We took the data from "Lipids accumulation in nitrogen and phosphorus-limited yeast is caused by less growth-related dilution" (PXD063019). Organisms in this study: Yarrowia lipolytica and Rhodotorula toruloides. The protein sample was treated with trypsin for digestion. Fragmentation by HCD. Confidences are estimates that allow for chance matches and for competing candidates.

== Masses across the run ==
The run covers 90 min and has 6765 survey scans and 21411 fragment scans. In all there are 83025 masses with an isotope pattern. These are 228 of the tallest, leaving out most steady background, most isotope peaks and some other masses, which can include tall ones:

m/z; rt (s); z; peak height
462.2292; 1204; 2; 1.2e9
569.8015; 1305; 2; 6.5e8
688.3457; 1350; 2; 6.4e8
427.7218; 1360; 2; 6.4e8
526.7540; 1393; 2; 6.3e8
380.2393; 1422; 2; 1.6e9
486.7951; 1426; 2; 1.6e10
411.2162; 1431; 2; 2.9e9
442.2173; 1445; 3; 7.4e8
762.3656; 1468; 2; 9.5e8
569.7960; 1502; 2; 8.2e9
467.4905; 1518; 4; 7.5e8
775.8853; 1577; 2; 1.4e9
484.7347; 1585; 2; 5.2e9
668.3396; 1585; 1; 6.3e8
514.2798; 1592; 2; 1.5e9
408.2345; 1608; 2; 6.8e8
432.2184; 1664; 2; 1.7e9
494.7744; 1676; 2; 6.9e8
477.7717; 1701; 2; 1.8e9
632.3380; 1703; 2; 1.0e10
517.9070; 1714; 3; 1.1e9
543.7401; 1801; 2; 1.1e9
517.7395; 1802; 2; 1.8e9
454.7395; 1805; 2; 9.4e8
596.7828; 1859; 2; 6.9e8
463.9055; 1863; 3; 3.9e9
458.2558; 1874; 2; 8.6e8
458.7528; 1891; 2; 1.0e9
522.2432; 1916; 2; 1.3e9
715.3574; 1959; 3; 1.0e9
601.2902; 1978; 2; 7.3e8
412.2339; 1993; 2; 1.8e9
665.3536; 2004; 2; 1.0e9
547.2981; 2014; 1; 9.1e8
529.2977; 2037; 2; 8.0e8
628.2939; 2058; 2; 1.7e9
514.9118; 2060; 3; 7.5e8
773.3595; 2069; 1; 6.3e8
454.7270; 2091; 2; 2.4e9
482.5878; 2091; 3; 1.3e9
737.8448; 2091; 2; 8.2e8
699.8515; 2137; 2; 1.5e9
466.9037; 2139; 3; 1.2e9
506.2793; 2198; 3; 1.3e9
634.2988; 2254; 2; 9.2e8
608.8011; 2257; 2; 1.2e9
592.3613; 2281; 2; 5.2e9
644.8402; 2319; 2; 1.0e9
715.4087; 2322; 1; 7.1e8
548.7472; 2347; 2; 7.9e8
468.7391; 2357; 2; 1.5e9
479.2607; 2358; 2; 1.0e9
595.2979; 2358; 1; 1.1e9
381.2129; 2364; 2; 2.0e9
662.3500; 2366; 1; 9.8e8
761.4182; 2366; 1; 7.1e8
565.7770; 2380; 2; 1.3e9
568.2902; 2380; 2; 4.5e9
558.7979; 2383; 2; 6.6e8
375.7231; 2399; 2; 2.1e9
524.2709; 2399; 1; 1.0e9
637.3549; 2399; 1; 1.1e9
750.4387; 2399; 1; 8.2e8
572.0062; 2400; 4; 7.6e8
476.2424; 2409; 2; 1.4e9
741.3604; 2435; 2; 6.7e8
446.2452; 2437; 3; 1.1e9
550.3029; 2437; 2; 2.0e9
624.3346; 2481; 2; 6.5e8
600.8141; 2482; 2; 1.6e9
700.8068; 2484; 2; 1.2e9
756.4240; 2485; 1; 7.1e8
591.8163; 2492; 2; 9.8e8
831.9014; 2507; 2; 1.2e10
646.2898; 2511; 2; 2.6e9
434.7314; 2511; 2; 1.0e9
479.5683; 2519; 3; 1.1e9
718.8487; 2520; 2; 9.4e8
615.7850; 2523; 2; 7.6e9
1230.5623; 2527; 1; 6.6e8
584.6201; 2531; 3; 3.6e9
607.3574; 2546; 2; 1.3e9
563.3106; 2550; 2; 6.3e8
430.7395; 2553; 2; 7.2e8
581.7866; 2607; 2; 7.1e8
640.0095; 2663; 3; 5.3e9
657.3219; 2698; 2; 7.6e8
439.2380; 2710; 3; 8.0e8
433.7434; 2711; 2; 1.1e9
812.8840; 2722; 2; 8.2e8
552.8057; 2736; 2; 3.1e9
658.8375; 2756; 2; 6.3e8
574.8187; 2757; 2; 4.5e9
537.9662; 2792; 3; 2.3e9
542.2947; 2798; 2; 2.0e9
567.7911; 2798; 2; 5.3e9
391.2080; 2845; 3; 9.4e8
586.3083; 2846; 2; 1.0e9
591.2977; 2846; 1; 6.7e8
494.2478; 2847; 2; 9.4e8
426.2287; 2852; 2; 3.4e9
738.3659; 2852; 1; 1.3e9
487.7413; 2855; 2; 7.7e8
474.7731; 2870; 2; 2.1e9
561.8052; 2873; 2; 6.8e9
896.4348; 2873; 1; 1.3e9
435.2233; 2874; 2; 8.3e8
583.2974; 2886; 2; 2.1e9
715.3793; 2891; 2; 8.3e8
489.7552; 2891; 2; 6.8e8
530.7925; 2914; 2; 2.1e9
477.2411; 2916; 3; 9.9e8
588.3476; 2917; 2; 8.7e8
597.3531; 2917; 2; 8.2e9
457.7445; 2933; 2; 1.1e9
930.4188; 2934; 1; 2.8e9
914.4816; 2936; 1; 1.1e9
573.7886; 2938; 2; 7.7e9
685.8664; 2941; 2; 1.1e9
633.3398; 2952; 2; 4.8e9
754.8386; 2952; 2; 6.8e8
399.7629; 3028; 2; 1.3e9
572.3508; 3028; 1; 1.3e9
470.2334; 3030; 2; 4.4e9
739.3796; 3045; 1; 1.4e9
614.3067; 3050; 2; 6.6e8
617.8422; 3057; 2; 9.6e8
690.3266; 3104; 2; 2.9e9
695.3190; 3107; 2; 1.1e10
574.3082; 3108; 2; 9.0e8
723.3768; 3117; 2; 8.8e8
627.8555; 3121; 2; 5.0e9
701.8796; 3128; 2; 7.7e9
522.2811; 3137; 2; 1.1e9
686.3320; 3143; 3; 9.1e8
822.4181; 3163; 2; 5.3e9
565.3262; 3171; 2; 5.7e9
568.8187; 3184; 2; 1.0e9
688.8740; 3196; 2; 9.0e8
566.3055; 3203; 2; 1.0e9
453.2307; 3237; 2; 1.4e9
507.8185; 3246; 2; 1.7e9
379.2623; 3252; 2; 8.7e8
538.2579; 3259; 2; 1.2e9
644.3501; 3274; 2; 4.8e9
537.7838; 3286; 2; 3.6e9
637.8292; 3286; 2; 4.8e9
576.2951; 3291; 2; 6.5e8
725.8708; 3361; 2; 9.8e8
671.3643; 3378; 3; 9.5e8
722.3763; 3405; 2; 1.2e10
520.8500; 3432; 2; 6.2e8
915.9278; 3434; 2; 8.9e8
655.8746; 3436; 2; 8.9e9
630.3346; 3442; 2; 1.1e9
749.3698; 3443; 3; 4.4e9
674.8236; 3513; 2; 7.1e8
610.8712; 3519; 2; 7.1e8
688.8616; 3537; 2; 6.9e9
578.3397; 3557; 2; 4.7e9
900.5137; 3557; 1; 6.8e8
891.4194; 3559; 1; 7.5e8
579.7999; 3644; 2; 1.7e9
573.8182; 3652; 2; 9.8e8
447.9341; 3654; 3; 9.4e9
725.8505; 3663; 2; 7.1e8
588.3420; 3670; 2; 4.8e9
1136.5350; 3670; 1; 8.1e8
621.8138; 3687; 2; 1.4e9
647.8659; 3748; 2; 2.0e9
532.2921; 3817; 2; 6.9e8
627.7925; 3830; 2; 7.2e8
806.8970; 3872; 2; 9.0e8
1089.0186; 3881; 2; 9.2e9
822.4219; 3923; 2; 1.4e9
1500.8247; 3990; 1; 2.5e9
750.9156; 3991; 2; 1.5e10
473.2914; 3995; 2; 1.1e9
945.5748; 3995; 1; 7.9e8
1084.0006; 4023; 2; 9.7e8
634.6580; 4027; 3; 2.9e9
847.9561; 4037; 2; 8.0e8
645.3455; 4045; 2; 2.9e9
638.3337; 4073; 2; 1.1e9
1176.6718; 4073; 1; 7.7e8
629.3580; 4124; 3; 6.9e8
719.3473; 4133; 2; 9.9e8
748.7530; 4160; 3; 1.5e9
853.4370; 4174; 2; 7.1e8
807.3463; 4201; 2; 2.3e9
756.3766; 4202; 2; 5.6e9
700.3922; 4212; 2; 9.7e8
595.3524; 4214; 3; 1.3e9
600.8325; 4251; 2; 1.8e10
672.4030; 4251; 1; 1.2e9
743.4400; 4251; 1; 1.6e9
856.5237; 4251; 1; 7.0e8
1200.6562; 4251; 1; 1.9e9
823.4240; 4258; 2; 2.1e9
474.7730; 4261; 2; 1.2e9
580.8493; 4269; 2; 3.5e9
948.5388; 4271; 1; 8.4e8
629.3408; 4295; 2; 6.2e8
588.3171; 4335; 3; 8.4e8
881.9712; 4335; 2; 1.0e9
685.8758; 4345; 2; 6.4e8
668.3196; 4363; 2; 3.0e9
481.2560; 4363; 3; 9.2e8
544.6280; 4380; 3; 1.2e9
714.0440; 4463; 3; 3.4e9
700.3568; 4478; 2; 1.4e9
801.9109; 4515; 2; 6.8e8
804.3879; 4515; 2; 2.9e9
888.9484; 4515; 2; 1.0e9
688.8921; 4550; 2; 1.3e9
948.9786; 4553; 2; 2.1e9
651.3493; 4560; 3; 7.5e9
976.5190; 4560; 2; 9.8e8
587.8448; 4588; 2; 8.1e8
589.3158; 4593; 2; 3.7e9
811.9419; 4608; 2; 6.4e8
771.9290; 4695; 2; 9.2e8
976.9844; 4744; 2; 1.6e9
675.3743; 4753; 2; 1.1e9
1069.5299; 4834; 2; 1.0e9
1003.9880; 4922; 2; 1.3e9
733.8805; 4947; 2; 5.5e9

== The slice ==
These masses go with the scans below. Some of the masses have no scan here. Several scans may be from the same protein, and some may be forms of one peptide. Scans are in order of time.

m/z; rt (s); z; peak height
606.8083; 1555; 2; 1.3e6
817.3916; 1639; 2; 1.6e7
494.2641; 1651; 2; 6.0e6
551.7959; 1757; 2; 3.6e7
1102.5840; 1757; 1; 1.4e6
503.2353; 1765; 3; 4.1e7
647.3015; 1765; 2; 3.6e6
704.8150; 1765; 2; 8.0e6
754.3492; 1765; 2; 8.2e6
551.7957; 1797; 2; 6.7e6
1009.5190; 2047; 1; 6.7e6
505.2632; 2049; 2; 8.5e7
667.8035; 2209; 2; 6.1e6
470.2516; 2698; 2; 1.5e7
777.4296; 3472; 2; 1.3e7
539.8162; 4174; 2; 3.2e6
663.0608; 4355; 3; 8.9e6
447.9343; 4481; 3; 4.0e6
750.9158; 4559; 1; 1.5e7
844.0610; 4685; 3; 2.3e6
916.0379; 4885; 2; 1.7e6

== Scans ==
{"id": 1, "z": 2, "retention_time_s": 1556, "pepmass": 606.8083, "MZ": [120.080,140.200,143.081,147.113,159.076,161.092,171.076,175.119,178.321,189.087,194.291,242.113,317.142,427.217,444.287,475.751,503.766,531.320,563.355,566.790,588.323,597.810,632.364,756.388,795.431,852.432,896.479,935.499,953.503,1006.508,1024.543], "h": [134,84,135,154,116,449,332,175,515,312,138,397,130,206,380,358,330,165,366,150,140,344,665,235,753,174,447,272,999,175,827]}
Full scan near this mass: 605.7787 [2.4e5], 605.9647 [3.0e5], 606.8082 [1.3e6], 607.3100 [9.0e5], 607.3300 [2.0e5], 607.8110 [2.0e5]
Peaks accounted for: y1+ +K 147.11, y4+ +PTV 444.29, y5+ +S 531.32, y6+ +T 632.36, y7+ +Y 795.43, y8+ +T 896.48, y9+ +G 953.50, y10+ +A 1024.54, b2+ +TS 189.09, b4+ +AG 317.14, y9-H2O+ 935.50, y10-H2O+ 1006.51, y10-H2O++ 503.77, b2-H2O+ 171.08, b3-H2O+ 242.11, a2+ 161.09, precursor-H2O++ 597.81, int. SA 159.08
Proposed peptide: TSAGTYTSPTVK (confidence 0.99)

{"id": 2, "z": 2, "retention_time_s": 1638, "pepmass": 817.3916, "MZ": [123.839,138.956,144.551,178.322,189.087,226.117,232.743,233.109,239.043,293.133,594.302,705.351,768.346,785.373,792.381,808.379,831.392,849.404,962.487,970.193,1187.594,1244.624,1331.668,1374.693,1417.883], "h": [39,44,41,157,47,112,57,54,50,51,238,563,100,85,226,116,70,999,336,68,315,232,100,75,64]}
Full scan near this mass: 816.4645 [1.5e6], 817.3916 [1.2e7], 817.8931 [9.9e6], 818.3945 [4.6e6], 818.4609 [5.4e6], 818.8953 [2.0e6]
Peaks accounted for: y7+ 705.35, y8+ +S 792.38, y9+ +G 849.40, y10+ +L 962.49, y12+ +PQ 1187.59, y12++ 594.30, y13+ +G 1244.62, b2+ +ST 189.09, b8+ 785.37, y9-H2O+ 831.39, b8-NH3+ 768.35, precursor-H2O++ 808.38, int. PQ 226.12
Proposed peptide: STNSGPQLGSPSTTGSR (confidence 0.99)

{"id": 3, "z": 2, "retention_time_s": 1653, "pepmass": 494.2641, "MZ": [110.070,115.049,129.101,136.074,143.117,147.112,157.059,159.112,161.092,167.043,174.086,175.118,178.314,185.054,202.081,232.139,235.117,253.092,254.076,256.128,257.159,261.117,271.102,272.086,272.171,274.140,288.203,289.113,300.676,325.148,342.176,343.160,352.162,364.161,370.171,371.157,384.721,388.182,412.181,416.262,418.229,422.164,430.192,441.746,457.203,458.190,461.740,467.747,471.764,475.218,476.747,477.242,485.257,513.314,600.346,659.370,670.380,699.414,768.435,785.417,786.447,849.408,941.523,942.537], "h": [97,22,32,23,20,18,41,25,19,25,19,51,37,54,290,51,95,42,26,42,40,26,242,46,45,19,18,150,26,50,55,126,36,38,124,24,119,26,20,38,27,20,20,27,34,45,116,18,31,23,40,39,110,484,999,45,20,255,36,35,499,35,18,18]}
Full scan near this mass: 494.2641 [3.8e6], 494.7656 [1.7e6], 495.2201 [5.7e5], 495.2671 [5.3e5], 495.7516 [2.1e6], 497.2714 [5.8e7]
Peaks accounted for: y1+ +R 175.12, y2+ +G 232.14, y4+ +AL 416.26, y5+ +P 513.31, y5++ 257.16, y6+ +S 600.35, y6++ 300.68, y7+ +V 699.41, y8+ +S 786.45, b2+ +SN 202.08, b3+ +S 289.11, b4+ +V 388.18, b5+ +S 475.22, y8-H2O+ 768.44, y8-H2O++ 384.72, y9-H2O++ 441.75, b2-NH3+ 185.05, b3-H2O+ 271.10, b3-NH3+ 272.09, b4-H2O+ 370.17, b4-NH3+ 371.16, b5-H2O+ 457.20, b5-NH3+ 458.19, a2+ 174.09, a3+ 261.12, precursor-H2O++ 485.26, int. SPA 256.13, int. SVS 274.14
Proposed peptide: SNSVSPALGR (confidence 0.99)

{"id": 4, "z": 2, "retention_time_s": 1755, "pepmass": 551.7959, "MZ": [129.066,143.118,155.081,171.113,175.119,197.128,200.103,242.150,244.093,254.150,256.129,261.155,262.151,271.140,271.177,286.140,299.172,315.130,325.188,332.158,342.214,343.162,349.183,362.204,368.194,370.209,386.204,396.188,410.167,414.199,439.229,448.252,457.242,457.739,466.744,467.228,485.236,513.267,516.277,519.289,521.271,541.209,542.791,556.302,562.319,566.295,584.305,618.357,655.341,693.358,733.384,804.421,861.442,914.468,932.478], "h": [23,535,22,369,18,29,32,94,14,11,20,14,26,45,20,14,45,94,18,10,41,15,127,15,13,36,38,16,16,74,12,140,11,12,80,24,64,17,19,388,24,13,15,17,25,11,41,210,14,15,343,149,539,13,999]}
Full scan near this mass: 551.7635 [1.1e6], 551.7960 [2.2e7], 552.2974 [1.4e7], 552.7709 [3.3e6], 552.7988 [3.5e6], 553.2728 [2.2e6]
Peaks accounted for: y1+ +R 175.12, y2+ +S 262.15, y3+ +S 349.18, y4+ +V 448.25, y5+ +A 519.29, y6+ +V 618.36, y7+ +D 733.38, y8+ +A 804.42, y9+ +G 861.44, y10+ +A 932.48, y10++ 466.74, y11++ +V 516.28, b2+ +AV 171.11, b3+ +A 242.15, b4+ +G 299.17, b5+ +A 370.21, b6+ +D 485.24, b7+ +V 584.31, b8+ +A 655.34, y3-NH3+ 332.16, y10-H2O+ 914.47, y10-H2O++ 457.74, b6-H2O+ 467.23, b7-H2O+ 566.30, a2+ 143.12, a4+ 271.18, a5+ 342.21, a6+ 457.24, precursor-H2O++ 542.79, int. AG 129.07, int. AGA 200.10, int. GAD 244.09, int. ADV 286.14, int. AGAD 315.13, int. GADV 343.16
Proposed peptide: AVAGADVAVSSR (confidence 0.99)

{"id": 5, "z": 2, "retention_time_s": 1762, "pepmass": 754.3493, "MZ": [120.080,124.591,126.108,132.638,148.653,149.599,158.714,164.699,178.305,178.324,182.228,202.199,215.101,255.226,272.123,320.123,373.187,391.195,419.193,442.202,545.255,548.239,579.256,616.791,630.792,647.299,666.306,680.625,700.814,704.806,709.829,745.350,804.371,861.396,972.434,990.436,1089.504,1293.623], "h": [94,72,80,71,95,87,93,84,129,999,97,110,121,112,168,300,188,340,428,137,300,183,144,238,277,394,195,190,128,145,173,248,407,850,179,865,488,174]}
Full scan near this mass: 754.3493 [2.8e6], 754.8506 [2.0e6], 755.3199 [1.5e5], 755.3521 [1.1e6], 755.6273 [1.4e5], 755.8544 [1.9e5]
Peaks accounted for: y5+ 442.20, y6+ +H 579.26, y8+ +PQ 804.37, y9+ +G 861.40, y10+ +E 990.44, y11+ +V 1089.50, y11++ 545.26, y14++ +DGF 704.81, b2+ +VD 215.10, b3+ +G 272.12, b4+ +F 419.19, b6+ +VE 647.30, b12++ 630.79, b13++ +A 666.31, b14++ +S 709.83, y10-H2O+ 972.43, b14-H2O++ 700.81, a4+ 391.20, precursor-H2O++ 745.35, int. DGF 320.12, immonium F 120.08
Proposed peptide: VDGFVEGPQHGHASA (confidence 0.99)

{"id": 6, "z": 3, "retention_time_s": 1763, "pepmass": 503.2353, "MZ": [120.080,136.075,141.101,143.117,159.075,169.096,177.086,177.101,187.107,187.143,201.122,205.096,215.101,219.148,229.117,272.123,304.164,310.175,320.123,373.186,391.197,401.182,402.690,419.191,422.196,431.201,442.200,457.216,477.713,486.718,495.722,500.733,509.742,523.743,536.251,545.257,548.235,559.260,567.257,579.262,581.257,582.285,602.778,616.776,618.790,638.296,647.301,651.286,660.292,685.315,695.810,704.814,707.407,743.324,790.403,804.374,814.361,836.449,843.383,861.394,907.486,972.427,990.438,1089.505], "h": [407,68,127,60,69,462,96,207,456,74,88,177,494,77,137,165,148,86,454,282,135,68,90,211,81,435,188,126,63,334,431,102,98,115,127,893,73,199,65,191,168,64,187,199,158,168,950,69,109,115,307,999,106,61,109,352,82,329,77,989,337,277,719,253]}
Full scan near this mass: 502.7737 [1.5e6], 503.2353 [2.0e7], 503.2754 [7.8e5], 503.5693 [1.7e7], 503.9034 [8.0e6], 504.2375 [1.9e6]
Same neutral mass as scan 5, at another charge and at about the same time. Shared peaks include scan 5's y5+, y6+, y8+, y9+, y10+, y11+, y11++ and y14++.
Peaks accounted for: y2+ +SA 177.09, y5+ +GHA 442.20, y6+ +H 579.26, y8+ +PQ 804.37, y8++ 402.69, y9+ +G 861.39, y9++ 431.20, y10+ +E 990.44, y10++ 495.72, y11+ +V 1089.51, y11++ 545.26, y12++ +F 618.79, y14++ +DG 704.81, b2+ +VD 215.10, b3+ +G 272.12, b4+ +F 419.19, b6+ +VE 647.30, y2-H2O+ 159.08, y9-H2O+ 843.38, y9-H2O++ 422.20, y10-H2O+ 972.43, y10-H2O++ 486.72, y11-H2O++ 536.25, y13-H2O++ 638.30, y14-H2O++ 695.81, b4-H2O+ 401.18, a2+ 187.11, a4+ 391.20, int. GF-CO 177.10, int. VE-CO 201.12, int. GF 205.10, int. VE 229.12, int. GFV 304.16, int. DGF 320.12, immonium F 120.08
Proposed peptide: VDGFVEGPQHGHASA (confidence 0.99)

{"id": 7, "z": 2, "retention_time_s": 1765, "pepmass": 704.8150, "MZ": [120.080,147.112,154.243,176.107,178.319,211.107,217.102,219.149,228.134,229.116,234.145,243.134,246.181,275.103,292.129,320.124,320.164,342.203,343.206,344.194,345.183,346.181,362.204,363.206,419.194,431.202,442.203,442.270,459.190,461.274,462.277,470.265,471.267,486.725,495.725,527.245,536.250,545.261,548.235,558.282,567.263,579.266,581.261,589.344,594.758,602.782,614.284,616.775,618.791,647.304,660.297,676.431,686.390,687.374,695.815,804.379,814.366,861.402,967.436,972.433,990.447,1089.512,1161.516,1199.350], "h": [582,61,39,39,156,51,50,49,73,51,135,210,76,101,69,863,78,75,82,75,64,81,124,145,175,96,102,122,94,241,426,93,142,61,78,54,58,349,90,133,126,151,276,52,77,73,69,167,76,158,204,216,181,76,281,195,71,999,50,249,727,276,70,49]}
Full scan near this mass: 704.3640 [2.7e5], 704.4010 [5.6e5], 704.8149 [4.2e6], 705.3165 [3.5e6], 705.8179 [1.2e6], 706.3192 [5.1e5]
Compared with scan 5, this peptide measures about 99.07 Da lighter. The two peak together, so the shorter may have broken off the longer in the ion source. Recurring here: scan 5's y5+, y6+, y8+, y9+, y10+, y11+ and y11++. Moved by the same mass, divided by the ion's charge: scan 5's b4+ to 320.12 (b3+ here), b6+ to 548.24 (b5+ here), b12++ to 581.26 (b11++ here), b13++ to 616.78 (b12++ here), b14++ to 660.30 (b13++ here).
Peaks accounted for: y5+ 442.20, y6+ +H 579.27, y8+ +PQ 804.38, y9+ +G 861.40, y9++ 431.20, y10+ +E 990.45, y10++ 495.73, y11+ +V 1089.51, y11++ 545.26, y12++ +F 618.79, y13++ +G 647.30, b3+ +DGF 320.12, b4+ +V 419.19, b5+ +E 548.24, b9+ 967.44, b11+ +GH 1161.52, b11++ 581.26, b12++ +A 616.78, b13++ +S 660.30, y10-H2O+ 972.43, y10-H2O++ 486.73, y11-H2O++ 536.25, a3+ 292.13, precursor-H2O++ 695.82, immonium F 120.08
Proposed peptide: DGFVEGPQHGHASA (confidence 0.99)

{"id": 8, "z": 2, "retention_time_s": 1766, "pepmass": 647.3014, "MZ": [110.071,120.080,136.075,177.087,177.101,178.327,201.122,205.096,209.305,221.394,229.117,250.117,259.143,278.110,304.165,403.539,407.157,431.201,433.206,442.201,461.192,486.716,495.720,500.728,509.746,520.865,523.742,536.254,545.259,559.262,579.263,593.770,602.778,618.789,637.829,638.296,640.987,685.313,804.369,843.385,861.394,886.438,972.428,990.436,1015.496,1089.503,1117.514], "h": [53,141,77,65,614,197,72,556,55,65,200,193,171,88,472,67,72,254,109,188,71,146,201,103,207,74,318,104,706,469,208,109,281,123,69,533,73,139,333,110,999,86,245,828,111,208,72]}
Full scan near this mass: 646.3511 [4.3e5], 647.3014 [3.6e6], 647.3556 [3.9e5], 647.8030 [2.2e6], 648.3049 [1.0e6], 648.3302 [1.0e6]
Against scan 7, the neutral mass is about 115.03 Da lighter. The two peak together, so the shorter may have broken off the longer in the ion source. The peaks in common include that scan's y8+, y9+, y9++, y10+, y10++, y11+, y11++ and y12++. Shifted by that mass, divided by the ion's charge: scan 7's b3+ to 205.10 (b2+ here), b4+ to 304.17 (b3+ here), b5+ to 433.21 (b4+ here), b11++ to 523.74 (b10++ here), b12++ to 559.26 (b11++ here).
Peaks accounted for: y2+ +SA 177.09, y5+ +GHA 442.20, y6+ +H 579.26, y8+ +PQ 804.37, y9+ +G 861.39, y9++ 431.20, y10+ +E 990.44, y10++ 495.72, y11+ +V 1089.50, y11++ 545.26, y12++ +F 618.79, b2+ +GF 205.10, b3+ +V 304.17, b4+ +E 433.21, b10++ 523.74, b11+ +A 1117.51, b11++ 559.26, b12++ +S 602.78, y9-H2O+ 843.39, y10-H2O+ 972.43, y10-H2O++ 486.72, y11-H2O++ 536.25, b12-H2O++ 593.77, a2+ 177.10, precursor-H2O++ 638.30, int. VE-CO 201.12, int. VE 229.12, immonium H 110.07, immonium F 120.08
Proposed peptide: GFVEGPQHGHASA (confidence 0.99)

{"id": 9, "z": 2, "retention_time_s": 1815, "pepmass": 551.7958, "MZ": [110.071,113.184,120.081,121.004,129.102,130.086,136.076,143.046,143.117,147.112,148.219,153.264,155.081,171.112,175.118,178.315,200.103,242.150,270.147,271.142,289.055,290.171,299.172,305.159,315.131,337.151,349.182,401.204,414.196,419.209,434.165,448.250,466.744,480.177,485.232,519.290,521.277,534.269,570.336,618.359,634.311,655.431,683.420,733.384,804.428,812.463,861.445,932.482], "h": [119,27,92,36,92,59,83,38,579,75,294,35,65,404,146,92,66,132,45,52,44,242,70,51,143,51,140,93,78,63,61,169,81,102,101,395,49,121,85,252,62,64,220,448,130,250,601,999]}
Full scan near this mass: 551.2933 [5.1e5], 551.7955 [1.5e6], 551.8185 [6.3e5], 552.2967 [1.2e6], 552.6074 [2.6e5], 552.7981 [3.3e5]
Same precursor as scan 4. The peaks in common include that scan's y4+, y5+, y6+, y7+, y8+, y9+, y10+ and y10++.
Peaks accounted for: y1+ +R 175.12, y3+ +SS 349.18, y4+ +V 448.25, y5+ +A 519.29, y6+ +V 618.36, y7+ +D 733.38, y8+ +A 804.43, y9+ +G 861.45, y10+ +A 932.48, y10++ 466.74, b2+ +AV 171.11, b3+ +A 242.15, b4+ +G 299.17, b6+ +AD 485.23, a2+ 143.12, int. AGA 200.10, int. AGAD 315.13
Proposed peptide: AVAGADVAVSSR (confidence 0.99)

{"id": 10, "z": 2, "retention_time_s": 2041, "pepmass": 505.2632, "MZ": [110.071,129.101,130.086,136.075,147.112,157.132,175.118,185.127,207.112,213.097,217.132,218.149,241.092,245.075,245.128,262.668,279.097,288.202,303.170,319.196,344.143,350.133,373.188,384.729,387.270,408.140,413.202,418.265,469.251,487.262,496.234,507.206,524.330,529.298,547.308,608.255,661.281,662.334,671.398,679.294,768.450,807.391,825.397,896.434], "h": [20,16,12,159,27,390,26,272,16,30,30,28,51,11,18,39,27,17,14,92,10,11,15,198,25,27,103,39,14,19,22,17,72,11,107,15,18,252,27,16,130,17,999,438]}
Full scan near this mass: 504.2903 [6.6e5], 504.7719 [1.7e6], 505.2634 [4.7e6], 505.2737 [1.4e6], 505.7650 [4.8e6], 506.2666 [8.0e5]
Peaks accounted for: y1+ +K 147.11, y2+ +A 218.15, y3+ +T 319.20, y4+ +V 418.27, y5+ +E 547.31, y6+ +D 662.33, y7+ +Y 825.40, y7++ 413.20, y8+ +A 896.43, b2+ +LA 185.13, y1-H2O+ 129.10, y1-NH3+ 130.09, y5-H2O+ 529.30, y7-H2O+ 807.39, a2+ 157.13, int. DE 245.08, int. YD 279.10, int. DEV 344.14, int. AYD 350.13, int. YDE 408.14, int. YDEV 507.21, immonium Y 136.08
Proposed peptide: LAYDEVTAK (confidence 0.99)

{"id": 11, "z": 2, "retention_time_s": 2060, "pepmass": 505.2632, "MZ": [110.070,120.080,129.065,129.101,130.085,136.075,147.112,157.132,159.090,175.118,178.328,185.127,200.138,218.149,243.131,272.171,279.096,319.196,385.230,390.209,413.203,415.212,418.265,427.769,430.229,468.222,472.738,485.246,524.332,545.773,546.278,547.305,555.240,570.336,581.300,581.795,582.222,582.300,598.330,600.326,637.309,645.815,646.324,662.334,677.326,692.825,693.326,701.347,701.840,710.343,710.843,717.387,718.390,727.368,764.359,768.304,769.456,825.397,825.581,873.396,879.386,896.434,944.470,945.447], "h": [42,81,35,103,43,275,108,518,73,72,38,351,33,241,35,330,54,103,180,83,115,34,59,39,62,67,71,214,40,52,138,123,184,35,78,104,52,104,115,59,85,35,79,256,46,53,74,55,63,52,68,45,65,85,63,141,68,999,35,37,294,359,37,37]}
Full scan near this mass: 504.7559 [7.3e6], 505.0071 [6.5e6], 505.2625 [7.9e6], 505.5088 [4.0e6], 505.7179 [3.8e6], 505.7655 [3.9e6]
Same precursor as scan 10 and at about the same time. Recurring here: that scan's y2+, y3+, y4+, y5+, y6+, y7+, y7++ and y8+.
Peaks accounted for: y1+ +K 147.11, y2+ +A 218.15, y3+ +T 319.20, y4+ +V 418.27, y5+ +E 547.31, y6+ +D 662.33, y7+ +Y 825.40, y7++ 413.20, y8+ +A 896.43, b2+ +LA 185.13, y1-H2O+ 129.10, y1-NH3+ 130.09, y2-H2O+ 200.14, a2+ 157.13, int. YD 279.10, immonium Y 136.08
Proposed peptide: LAYDEVTAK (confidence 0.99)

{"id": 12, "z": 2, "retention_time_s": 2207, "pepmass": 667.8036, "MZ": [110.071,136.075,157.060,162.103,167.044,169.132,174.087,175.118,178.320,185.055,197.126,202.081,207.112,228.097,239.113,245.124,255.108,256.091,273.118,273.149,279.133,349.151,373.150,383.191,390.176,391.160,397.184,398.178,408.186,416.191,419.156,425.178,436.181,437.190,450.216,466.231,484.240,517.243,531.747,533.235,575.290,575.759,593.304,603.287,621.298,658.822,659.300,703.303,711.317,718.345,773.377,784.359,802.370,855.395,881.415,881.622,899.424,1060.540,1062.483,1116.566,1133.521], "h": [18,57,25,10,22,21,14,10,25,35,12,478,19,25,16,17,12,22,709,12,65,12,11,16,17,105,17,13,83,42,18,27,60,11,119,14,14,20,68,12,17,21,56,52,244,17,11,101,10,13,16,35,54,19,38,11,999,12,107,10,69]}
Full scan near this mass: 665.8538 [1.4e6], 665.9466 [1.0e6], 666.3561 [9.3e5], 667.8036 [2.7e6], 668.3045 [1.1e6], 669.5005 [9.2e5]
Peaks accounted for: y2+ +PY 279.13, y3+ +H 416.19, y4+ +T 517.24, y6+ +GE 703.30, y7+ +V 802.37, y8+ +P 899.42, y8++ 450.22, y9+ +Y 1062.48, y9++ 531.75, y10+ +A 1133.52, b2+ +SN 202.08, b3+ +A 273.12, b4+ +Y 436.18, b5+ +P 533.24, y3-H2O+ 398.18, y7-H2O+ 784.36, y8-H2O+ 881.42, b2-NH3+ 185.06, b3-H2O+ 255.11, b3-NH3+ 256.09, b4-NH3+ 419.16, a2+ 174.09, a3+ 245.12, a4+ 408.19, int. PV-CO 169.13, int. PV 197.13, int. TH 239.11, int. NAY 349.15, int. PVGE 383.19, int. GETH 425.18, int. PVGET 484.24, int. PVGETH 621.30, immonium H 110.07, immonium Y 136.08
Proposed peptide: SNAYPVGETHPY (confidence 0.99)

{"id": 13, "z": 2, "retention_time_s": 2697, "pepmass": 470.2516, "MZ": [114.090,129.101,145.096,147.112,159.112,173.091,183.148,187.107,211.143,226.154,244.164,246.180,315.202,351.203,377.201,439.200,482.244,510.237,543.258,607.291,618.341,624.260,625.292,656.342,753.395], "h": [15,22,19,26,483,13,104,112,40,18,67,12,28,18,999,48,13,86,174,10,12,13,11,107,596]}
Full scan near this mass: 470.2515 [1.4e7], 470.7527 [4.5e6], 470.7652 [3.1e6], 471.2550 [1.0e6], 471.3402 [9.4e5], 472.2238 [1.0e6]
Peaks accounted for: y1+ +K 147.11, y2+ +P 244.16, y3+ +A 315.20, y4+ +C[+125.0477] 543.26, y5+ +I 656.34, y6+ +P 753.40, y6++ 377.20, b2+ +SV 187.11, y1-H2O+ 129.10, y2-H2O+ 226.15, b5-H2O+ 607.29, a2+ 159.11, int. PI-CO 183.15, int. PI 211.14, int. PIC[+125.0477] 439.20, int. PIC[+125.0477]A 510.24
Proposed peptide: SVPIC[+125.0477]APK (confidence 0.99)

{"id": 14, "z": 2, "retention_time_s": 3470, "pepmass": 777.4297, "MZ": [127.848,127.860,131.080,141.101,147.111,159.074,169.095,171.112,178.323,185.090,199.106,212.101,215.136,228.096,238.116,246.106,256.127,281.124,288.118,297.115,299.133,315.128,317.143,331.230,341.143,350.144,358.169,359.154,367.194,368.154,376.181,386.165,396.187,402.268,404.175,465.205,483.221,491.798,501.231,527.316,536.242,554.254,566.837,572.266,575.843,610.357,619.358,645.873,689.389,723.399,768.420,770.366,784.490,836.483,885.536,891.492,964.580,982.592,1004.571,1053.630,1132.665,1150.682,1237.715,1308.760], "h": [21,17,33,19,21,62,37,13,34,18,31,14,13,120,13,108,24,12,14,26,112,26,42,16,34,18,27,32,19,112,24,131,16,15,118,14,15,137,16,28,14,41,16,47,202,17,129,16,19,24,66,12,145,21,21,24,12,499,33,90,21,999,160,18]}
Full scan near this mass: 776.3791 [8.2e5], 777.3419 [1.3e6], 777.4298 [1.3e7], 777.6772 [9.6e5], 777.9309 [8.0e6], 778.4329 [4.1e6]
Peaks accounted for: y1+ +K 147.11, y3+ +AL 331.23, y4+ +A 402.27, y8+ 784.49, y9+ +T 885.54, y10+ +P 982.59, y10++ 491.80, y11+ +A 1053.63, y11++ 527.32, y12+ +P 1150.68, y12++ 575.84, y13+ +S 1237.72, y13++ 619.36, y14+ +A 1308.76, b2+ +SA 159.07, b3+ +S 246.11, b4+ +A 317.14, b5+ +S 404.18, b6+ +P 501.23, b7+ +A 572.27, b9+ +PT 770.37, y10-H2O+ 964.58, y12-H2O+ 1132.67, y12-H2O++ 566.84, y13-H2O++ 610.36, y14-H2O++ 645.87, y15-H2O++ 689.39, b3-H2O+ 228.10, b4-H2O+ 299.13, b5-H2O+ 386.17, b6-H2O+ 483.22, b7-H2O+ 554.25, a2+ 131.08, a5+ 376.18, precursor-H2O++ 768.42, int. PA-CO 141.10, int. PA 169.10, int. PT-CO 171.11, int. SP 185.09, int. PT 199.11, int. TL 215.14, int. ASP-H2O 238.12, int. ASP 256.13, int. PAPT 367.19
Proposed peptide: SASASPAPTPATLAALK (confidence 0.99)

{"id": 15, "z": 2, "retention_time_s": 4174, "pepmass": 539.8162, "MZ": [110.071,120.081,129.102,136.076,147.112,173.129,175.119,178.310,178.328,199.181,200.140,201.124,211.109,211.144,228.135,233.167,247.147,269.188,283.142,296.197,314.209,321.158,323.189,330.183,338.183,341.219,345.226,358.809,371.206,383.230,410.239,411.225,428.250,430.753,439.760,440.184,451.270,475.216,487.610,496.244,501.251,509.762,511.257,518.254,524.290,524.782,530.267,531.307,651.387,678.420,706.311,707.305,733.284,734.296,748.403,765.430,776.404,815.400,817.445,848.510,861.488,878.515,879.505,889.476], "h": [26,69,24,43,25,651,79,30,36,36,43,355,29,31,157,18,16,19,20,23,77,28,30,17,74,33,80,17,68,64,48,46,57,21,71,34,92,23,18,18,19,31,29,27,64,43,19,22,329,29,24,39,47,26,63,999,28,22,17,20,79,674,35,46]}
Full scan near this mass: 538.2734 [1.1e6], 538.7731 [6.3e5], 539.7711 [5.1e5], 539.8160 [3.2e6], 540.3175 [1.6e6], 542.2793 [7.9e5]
Peaks accounted for: y1+ +R 175.12, y2+ +Y 338.18, y3+ +I 451.27, y5+ +LS 651.39, y6+ +N 765.43, y7+ +I 878.52, y7++ 439.76, b2+ +SL 201.12, b3+ +I 314.21, b4+ +N 428.25, y2-NH3+ 321.16, y6-NH3+ 748.40, y7-NH3+ 861.49, y7-H2O++ 430.75, b3-H2O+ 296.20, b4-H2O+ 410.24, b4-NH3+ 411.23, a2+ 173.13, precursor-NH3++ 531.31, int. IN-CO 200.14, int. IN 228.14, int. LIN 341.22, immonium Y 136.08
Proposed peptide: SLINLSIYR (confidence 0.50); else SLLNLSIYR (confidence 0.50)
I/L variants: identical fragment masses.

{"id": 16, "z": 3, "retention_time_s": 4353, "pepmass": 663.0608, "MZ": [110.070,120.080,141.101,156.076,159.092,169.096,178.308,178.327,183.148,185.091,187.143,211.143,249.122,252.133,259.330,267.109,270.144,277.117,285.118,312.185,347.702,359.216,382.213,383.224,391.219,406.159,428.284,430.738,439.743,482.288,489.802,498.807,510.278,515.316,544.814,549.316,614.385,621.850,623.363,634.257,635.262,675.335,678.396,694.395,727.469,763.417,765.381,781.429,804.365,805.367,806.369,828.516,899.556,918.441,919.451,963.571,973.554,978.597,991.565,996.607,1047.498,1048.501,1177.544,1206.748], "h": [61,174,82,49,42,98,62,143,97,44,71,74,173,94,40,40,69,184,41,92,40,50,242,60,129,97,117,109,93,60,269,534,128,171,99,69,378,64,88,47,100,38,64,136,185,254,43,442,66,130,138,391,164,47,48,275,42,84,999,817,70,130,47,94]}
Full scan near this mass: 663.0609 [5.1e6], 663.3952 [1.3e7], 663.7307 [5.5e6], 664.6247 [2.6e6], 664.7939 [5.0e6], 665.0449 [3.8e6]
Peaks accounted for: y4+ 428.28, y5+ +S 515.32, y6+ +V 614.39, y7+ +I 727.47, y8+ +T 828.52, y9+ +A 899.56, y10+ +P 996.61, y10++ 498.81, y12+ +PL 1206.75, b4+ 382.21, b5+ +Q 510.28, b6+ +L 623.36, b6++ 312.19, b7+ +A 694.40, b7++ 347.70, b8+ +S 781.43, b8++ 391.22, b9++ +P 439.74, b10+ +L 991.57, b11++ +P 544.81, y10-H2O+ 978.60, y10-H2O++ 489.80, b8-H2O+ 763.42, b9-H2O++ 430.74, b10-H2O+ 973.55, b13-H2O++ 621.85, b14-H2O++ 678.40, a10+ 963.57, int. PA-CO 141.10, int. PA 169.10, int. PL-CO 183.15, int. SP 185.09, int. PL 211.14, int. PAT-H2O 252.13, int. PAT 270.14
Proposed peptide: RGPAQLASPLPATIVSPLAK (confidence 0.99)

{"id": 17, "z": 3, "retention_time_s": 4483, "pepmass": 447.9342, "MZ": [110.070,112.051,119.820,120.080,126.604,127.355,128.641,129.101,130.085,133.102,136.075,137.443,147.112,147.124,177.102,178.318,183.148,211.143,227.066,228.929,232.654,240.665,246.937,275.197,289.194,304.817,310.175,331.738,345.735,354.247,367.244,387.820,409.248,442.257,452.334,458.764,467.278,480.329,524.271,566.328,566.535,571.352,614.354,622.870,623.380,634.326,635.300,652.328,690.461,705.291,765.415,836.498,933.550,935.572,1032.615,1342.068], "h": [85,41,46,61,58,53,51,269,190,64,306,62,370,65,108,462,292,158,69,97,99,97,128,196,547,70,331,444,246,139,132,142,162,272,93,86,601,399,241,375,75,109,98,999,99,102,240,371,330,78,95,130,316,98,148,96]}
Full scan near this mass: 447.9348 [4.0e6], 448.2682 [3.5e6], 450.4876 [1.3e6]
Peaks accounted for: -
Proposed peptide: no peptide assigned

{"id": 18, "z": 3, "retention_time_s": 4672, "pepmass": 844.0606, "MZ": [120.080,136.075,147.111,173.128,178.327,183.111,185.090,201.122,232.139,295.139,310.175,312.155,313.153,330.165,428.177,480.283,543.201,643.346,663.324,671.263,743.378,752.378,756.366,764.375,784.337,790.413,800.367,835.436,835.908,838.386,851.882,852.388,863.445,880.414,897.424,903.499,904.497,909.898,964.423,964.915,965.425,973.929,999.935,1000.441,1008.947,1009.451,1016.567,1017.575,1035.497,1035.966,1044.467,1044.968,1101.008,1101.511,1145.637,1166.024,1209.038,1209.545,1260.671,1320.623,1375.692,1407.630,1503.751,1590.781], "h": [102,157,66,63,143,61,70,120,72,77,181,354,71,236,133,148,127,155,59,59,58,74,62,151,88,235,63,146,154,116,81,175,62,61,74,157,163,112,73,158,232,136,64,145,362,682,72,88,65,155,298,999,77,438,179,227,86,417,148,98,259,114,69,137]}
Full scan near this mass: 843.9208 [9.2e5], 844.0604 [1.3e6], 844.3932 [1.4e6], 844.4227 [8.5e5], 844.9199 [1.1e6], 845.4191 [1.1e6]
Peaks accounted for: y4+ 663.32, y5+ +T 764.38, y6+ +V 863.45, y10+ 1320.62, y11+ +S 1407.63, y14++ +GTH 851.88, y17++ +AQD 1008.95, y18++ +A 1044.47, y19++ +L 1101.01, y21++ +SE 1209.04, b2+ +LS 201.12, b3+ +E 330.17, y16-H2O++ 964.42, y16-NH3++ 964.92, y17-H2O++ 999.94, y17-NH3++ 1000.44, y18-NH3++ 1035.97, b2-H2O+ 183.11, b3-H2O+ 312.16, a2+ 173.13, precursor-NH3+++ 838.39, immonium F 120.08, y16-NH3++ isotope 965.43, y17++ isotope 1009.45
Proposed peptide: LSELAAQDGTHSGC[+125.0477]TAVTC[+125.0477]FLR (confidence 0.99)

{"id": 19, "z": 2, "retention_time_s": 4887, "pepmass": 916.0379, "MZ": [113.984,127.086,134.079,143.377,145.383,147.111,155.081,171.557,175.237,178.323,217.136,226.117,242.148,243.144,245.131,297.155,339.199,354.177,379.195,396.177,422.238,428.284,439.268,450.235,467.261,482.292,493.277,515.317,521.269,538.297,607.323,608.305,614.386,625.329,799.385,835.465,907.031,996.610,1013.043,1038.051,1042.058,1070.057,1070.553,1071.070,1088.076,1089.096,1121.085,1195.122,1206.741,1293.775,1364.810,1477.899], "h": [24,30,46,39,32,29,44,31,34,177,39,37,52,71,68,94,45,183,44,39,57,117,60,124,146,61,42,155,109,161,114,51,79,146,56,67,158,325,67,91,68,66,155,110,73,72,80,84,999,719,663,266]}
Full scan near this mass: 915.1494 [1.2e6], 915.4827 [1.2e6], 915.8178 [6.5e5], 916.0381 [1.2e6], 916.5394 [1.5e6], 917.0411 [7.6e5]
Relative to scan 16, the neutral mass is about 156.10 Da lighter. Shared peaks include that scan's y4+, y5+, y6+, y10+ and y12+. Moved by the same mass: that scan's b4+ to 226.12 (b3+ here), b5+ to 354.18 (b4+ here), b6+ to 467.26 (b5+ here), b7+ to 538.30 (b6+ here), b8+ to 625.33 (b7+ here).
Peaks accounted for: y1+ +K 147.11, y4+ +PLA 428.28, y5+ +S 515.32, y6+ +V 614.39, y10+ 996.61, y12+ +PL 1206.74, y13+ +S 1293.78, y14+ +A 1364.81, y15+ +L 1477.90, b2+ +GP 155.08, b3+ +A 226.12, b4+ +Q 354.18, b5+ +L 467.26, b6+ +A 538.30, b7+ +S 625.33, b9+ +PL 835.47, b5-NH3+ 450.24, b6-NH3+ 521.27, b7-H2O+ 607.32, b7-NH3+ 608.31, a2+ 127.09, a5+ 439.27, precursor-H2O++ 907.03, int. QL 242.15, int. PAQ 297.16, int. PATIV 482.29
Proposed peptide: GPAQLASPLPATIVSPLAK (confidence 0.99)

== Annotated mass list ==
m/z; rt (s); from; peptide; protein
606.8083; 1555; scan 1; TSAGTYTSPTVK; Chitin biosynthesis protein (A0A2T0A5M8)
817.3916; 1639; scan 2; STNSGPQLGSPSTTGSR; Uncharacterized protein (A0A0K3CB81)
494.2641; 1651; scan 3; SNSVSPALGR; Uncharacterized protein (A0A0K3CB81)
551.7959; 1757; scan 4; AVAGADVAVSSR; BY PROTMAP: gi|342321444|gb|EGU13378.1| Cytochrome P450 oxidoreductase [Rhodotorula glutinis ATCC 204091] (A0A0K3C9R5)
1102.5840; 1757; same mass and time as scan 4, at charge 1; AVAGADVAVSSR; BY PROTMAP: gi|342321444|gb|EGU13378.1| Cytochrome P450 oxidoreductase [Rhodotorula glutinis ATCC 204091] (A0A0K3C9R5)
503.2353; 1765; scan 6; VDGFVEGPQHGHASA; Protein phosphatase 2C-domain containing protein (A0A2S9ZW90)
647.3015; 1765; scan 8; GFVEGPQHGHASA; Protein phosphatase 2C-domain containing protein (A0A2S9ZW90)
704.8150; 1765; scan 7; DGFVEGPQHGHASA; Protein phosphatase 2C-domain containing protein (A0A2S9ZW90)
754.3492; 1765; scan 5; VDGFVEGPQHGHASA; Protein phosphatase 2C-domain containing protein (A0A2S9ZW90)
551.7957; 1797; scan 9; AVAGADVAVSSR; BY PROTMAP: gi|342321444|gb|EGU13378.1| Cytochrome P450 oxidoreductase [Rhodotorula glutinis ATCC 204091] (A0A0K3C9R5)
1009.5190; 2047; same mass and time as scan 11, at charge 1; LAYDEVTAK; BY PROTMAP: gi|342321444|gb|EGU13378.1| Cytochrome P450 oxidoreductase [Rhodotorula glutinis ATCC 204091] (A0A0K3C9R5)
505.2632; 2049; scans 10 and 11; LAYDEVTAK; BY PROTMAP: gi|342321444|gb|EGU13378.1| Cytochrome P450 oxidoreductase [Rhodotorula glutinis ATCC 204091] (A0A0K3C9R5)
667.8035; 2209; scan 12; SNAYPVGETHPY; Methionine aminopeptidase 2 (A0A0K3C6Y3)
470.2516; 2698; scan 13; SVPIC[+125.0477]APK; Methionine aminopeptidase 2 (A0A0K3C6Y3)
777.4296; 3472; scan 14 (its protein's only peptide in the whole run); SASASPAPTPATLAALK; RHTO0S04e03378g1_1 (A0A061ANY5) (rests on one peptide)
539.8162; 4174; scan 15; SLINLSIYR (I or L uncertain); Chitin biosynthesis protein (A0A2T0A5M8)
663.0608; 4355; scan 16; RGPAQLASPLPATIVSPLAK; CDP-diacylglycerol--glycerol-3-phosphate 3-phosphatidyltransferase (A0A2T0AGP1)
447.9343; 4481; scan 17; no label; -
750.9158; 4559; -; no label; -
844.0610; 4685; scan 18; LSELAAQDGTHSGC[+125.0477]TAVTC[+125.0477]FLR; Protein phosphatase 2C-domain containing protein (A0A2S9ZW90)
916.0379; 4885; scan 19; GPAQLASPLPATIVSPLAK; CDP-diacylglycerol--glycerol-3-phosphate 3-phosphatidyltransferase (A0A2T0AGP1)

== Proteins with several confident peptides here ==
- Scans 1 and 15: 2 peptides of Chitin biosynthesis protein (AAT19DRAFT_16077, A0A2T0A5M8). These scans cover residues 132-140 and 176-187 of its 492 residues.
- Scans 2 and 3: 2 peptides of Uncharacterized protein (FGENESH: predicted gene_5.415, A0A0K3CB81). These scans cover residues 589-605 and 776-785 of its 981 residues.
- Scans 4, 9, 10 and 11: 2 peptides of BY PROTMAP: gi|342321444|gb|EGU13378.1| Cytochrome P450 oxidoreductase [Rhodotorula glutinis ATCC 204091] (FGENESH: predicted gene_2.638, A0A0K3C9R5). These scans cover residues 127-135 and 168-179 of its 348 residues.
- Scans 5, 6, 7, 8 and 18: 4 peptides of Protein phosphatase 2C-domain containing protein (AAT19DRAFT_11667, A0A2S9ZW90). These scans cover residues 213-234 and 529-543 of its 543 residues.
- Scans 12 and 13: 2 peptides of Methionine aminopeptidase 2 (FGENESH: predicted gene_1.464, A0A0K3C6Y3). These scans cover residues 91-102 and 310-317 of its 455 residues.
- Scans 16 and 19: 2 peptides of CDP-diacylglycerol--glycerol-3-phosphate 3-phosphatidyltransferase (AAT19DRAFT_12596, A0A2T0AGP1). These scans cover residues 332-351 of its 621 residues.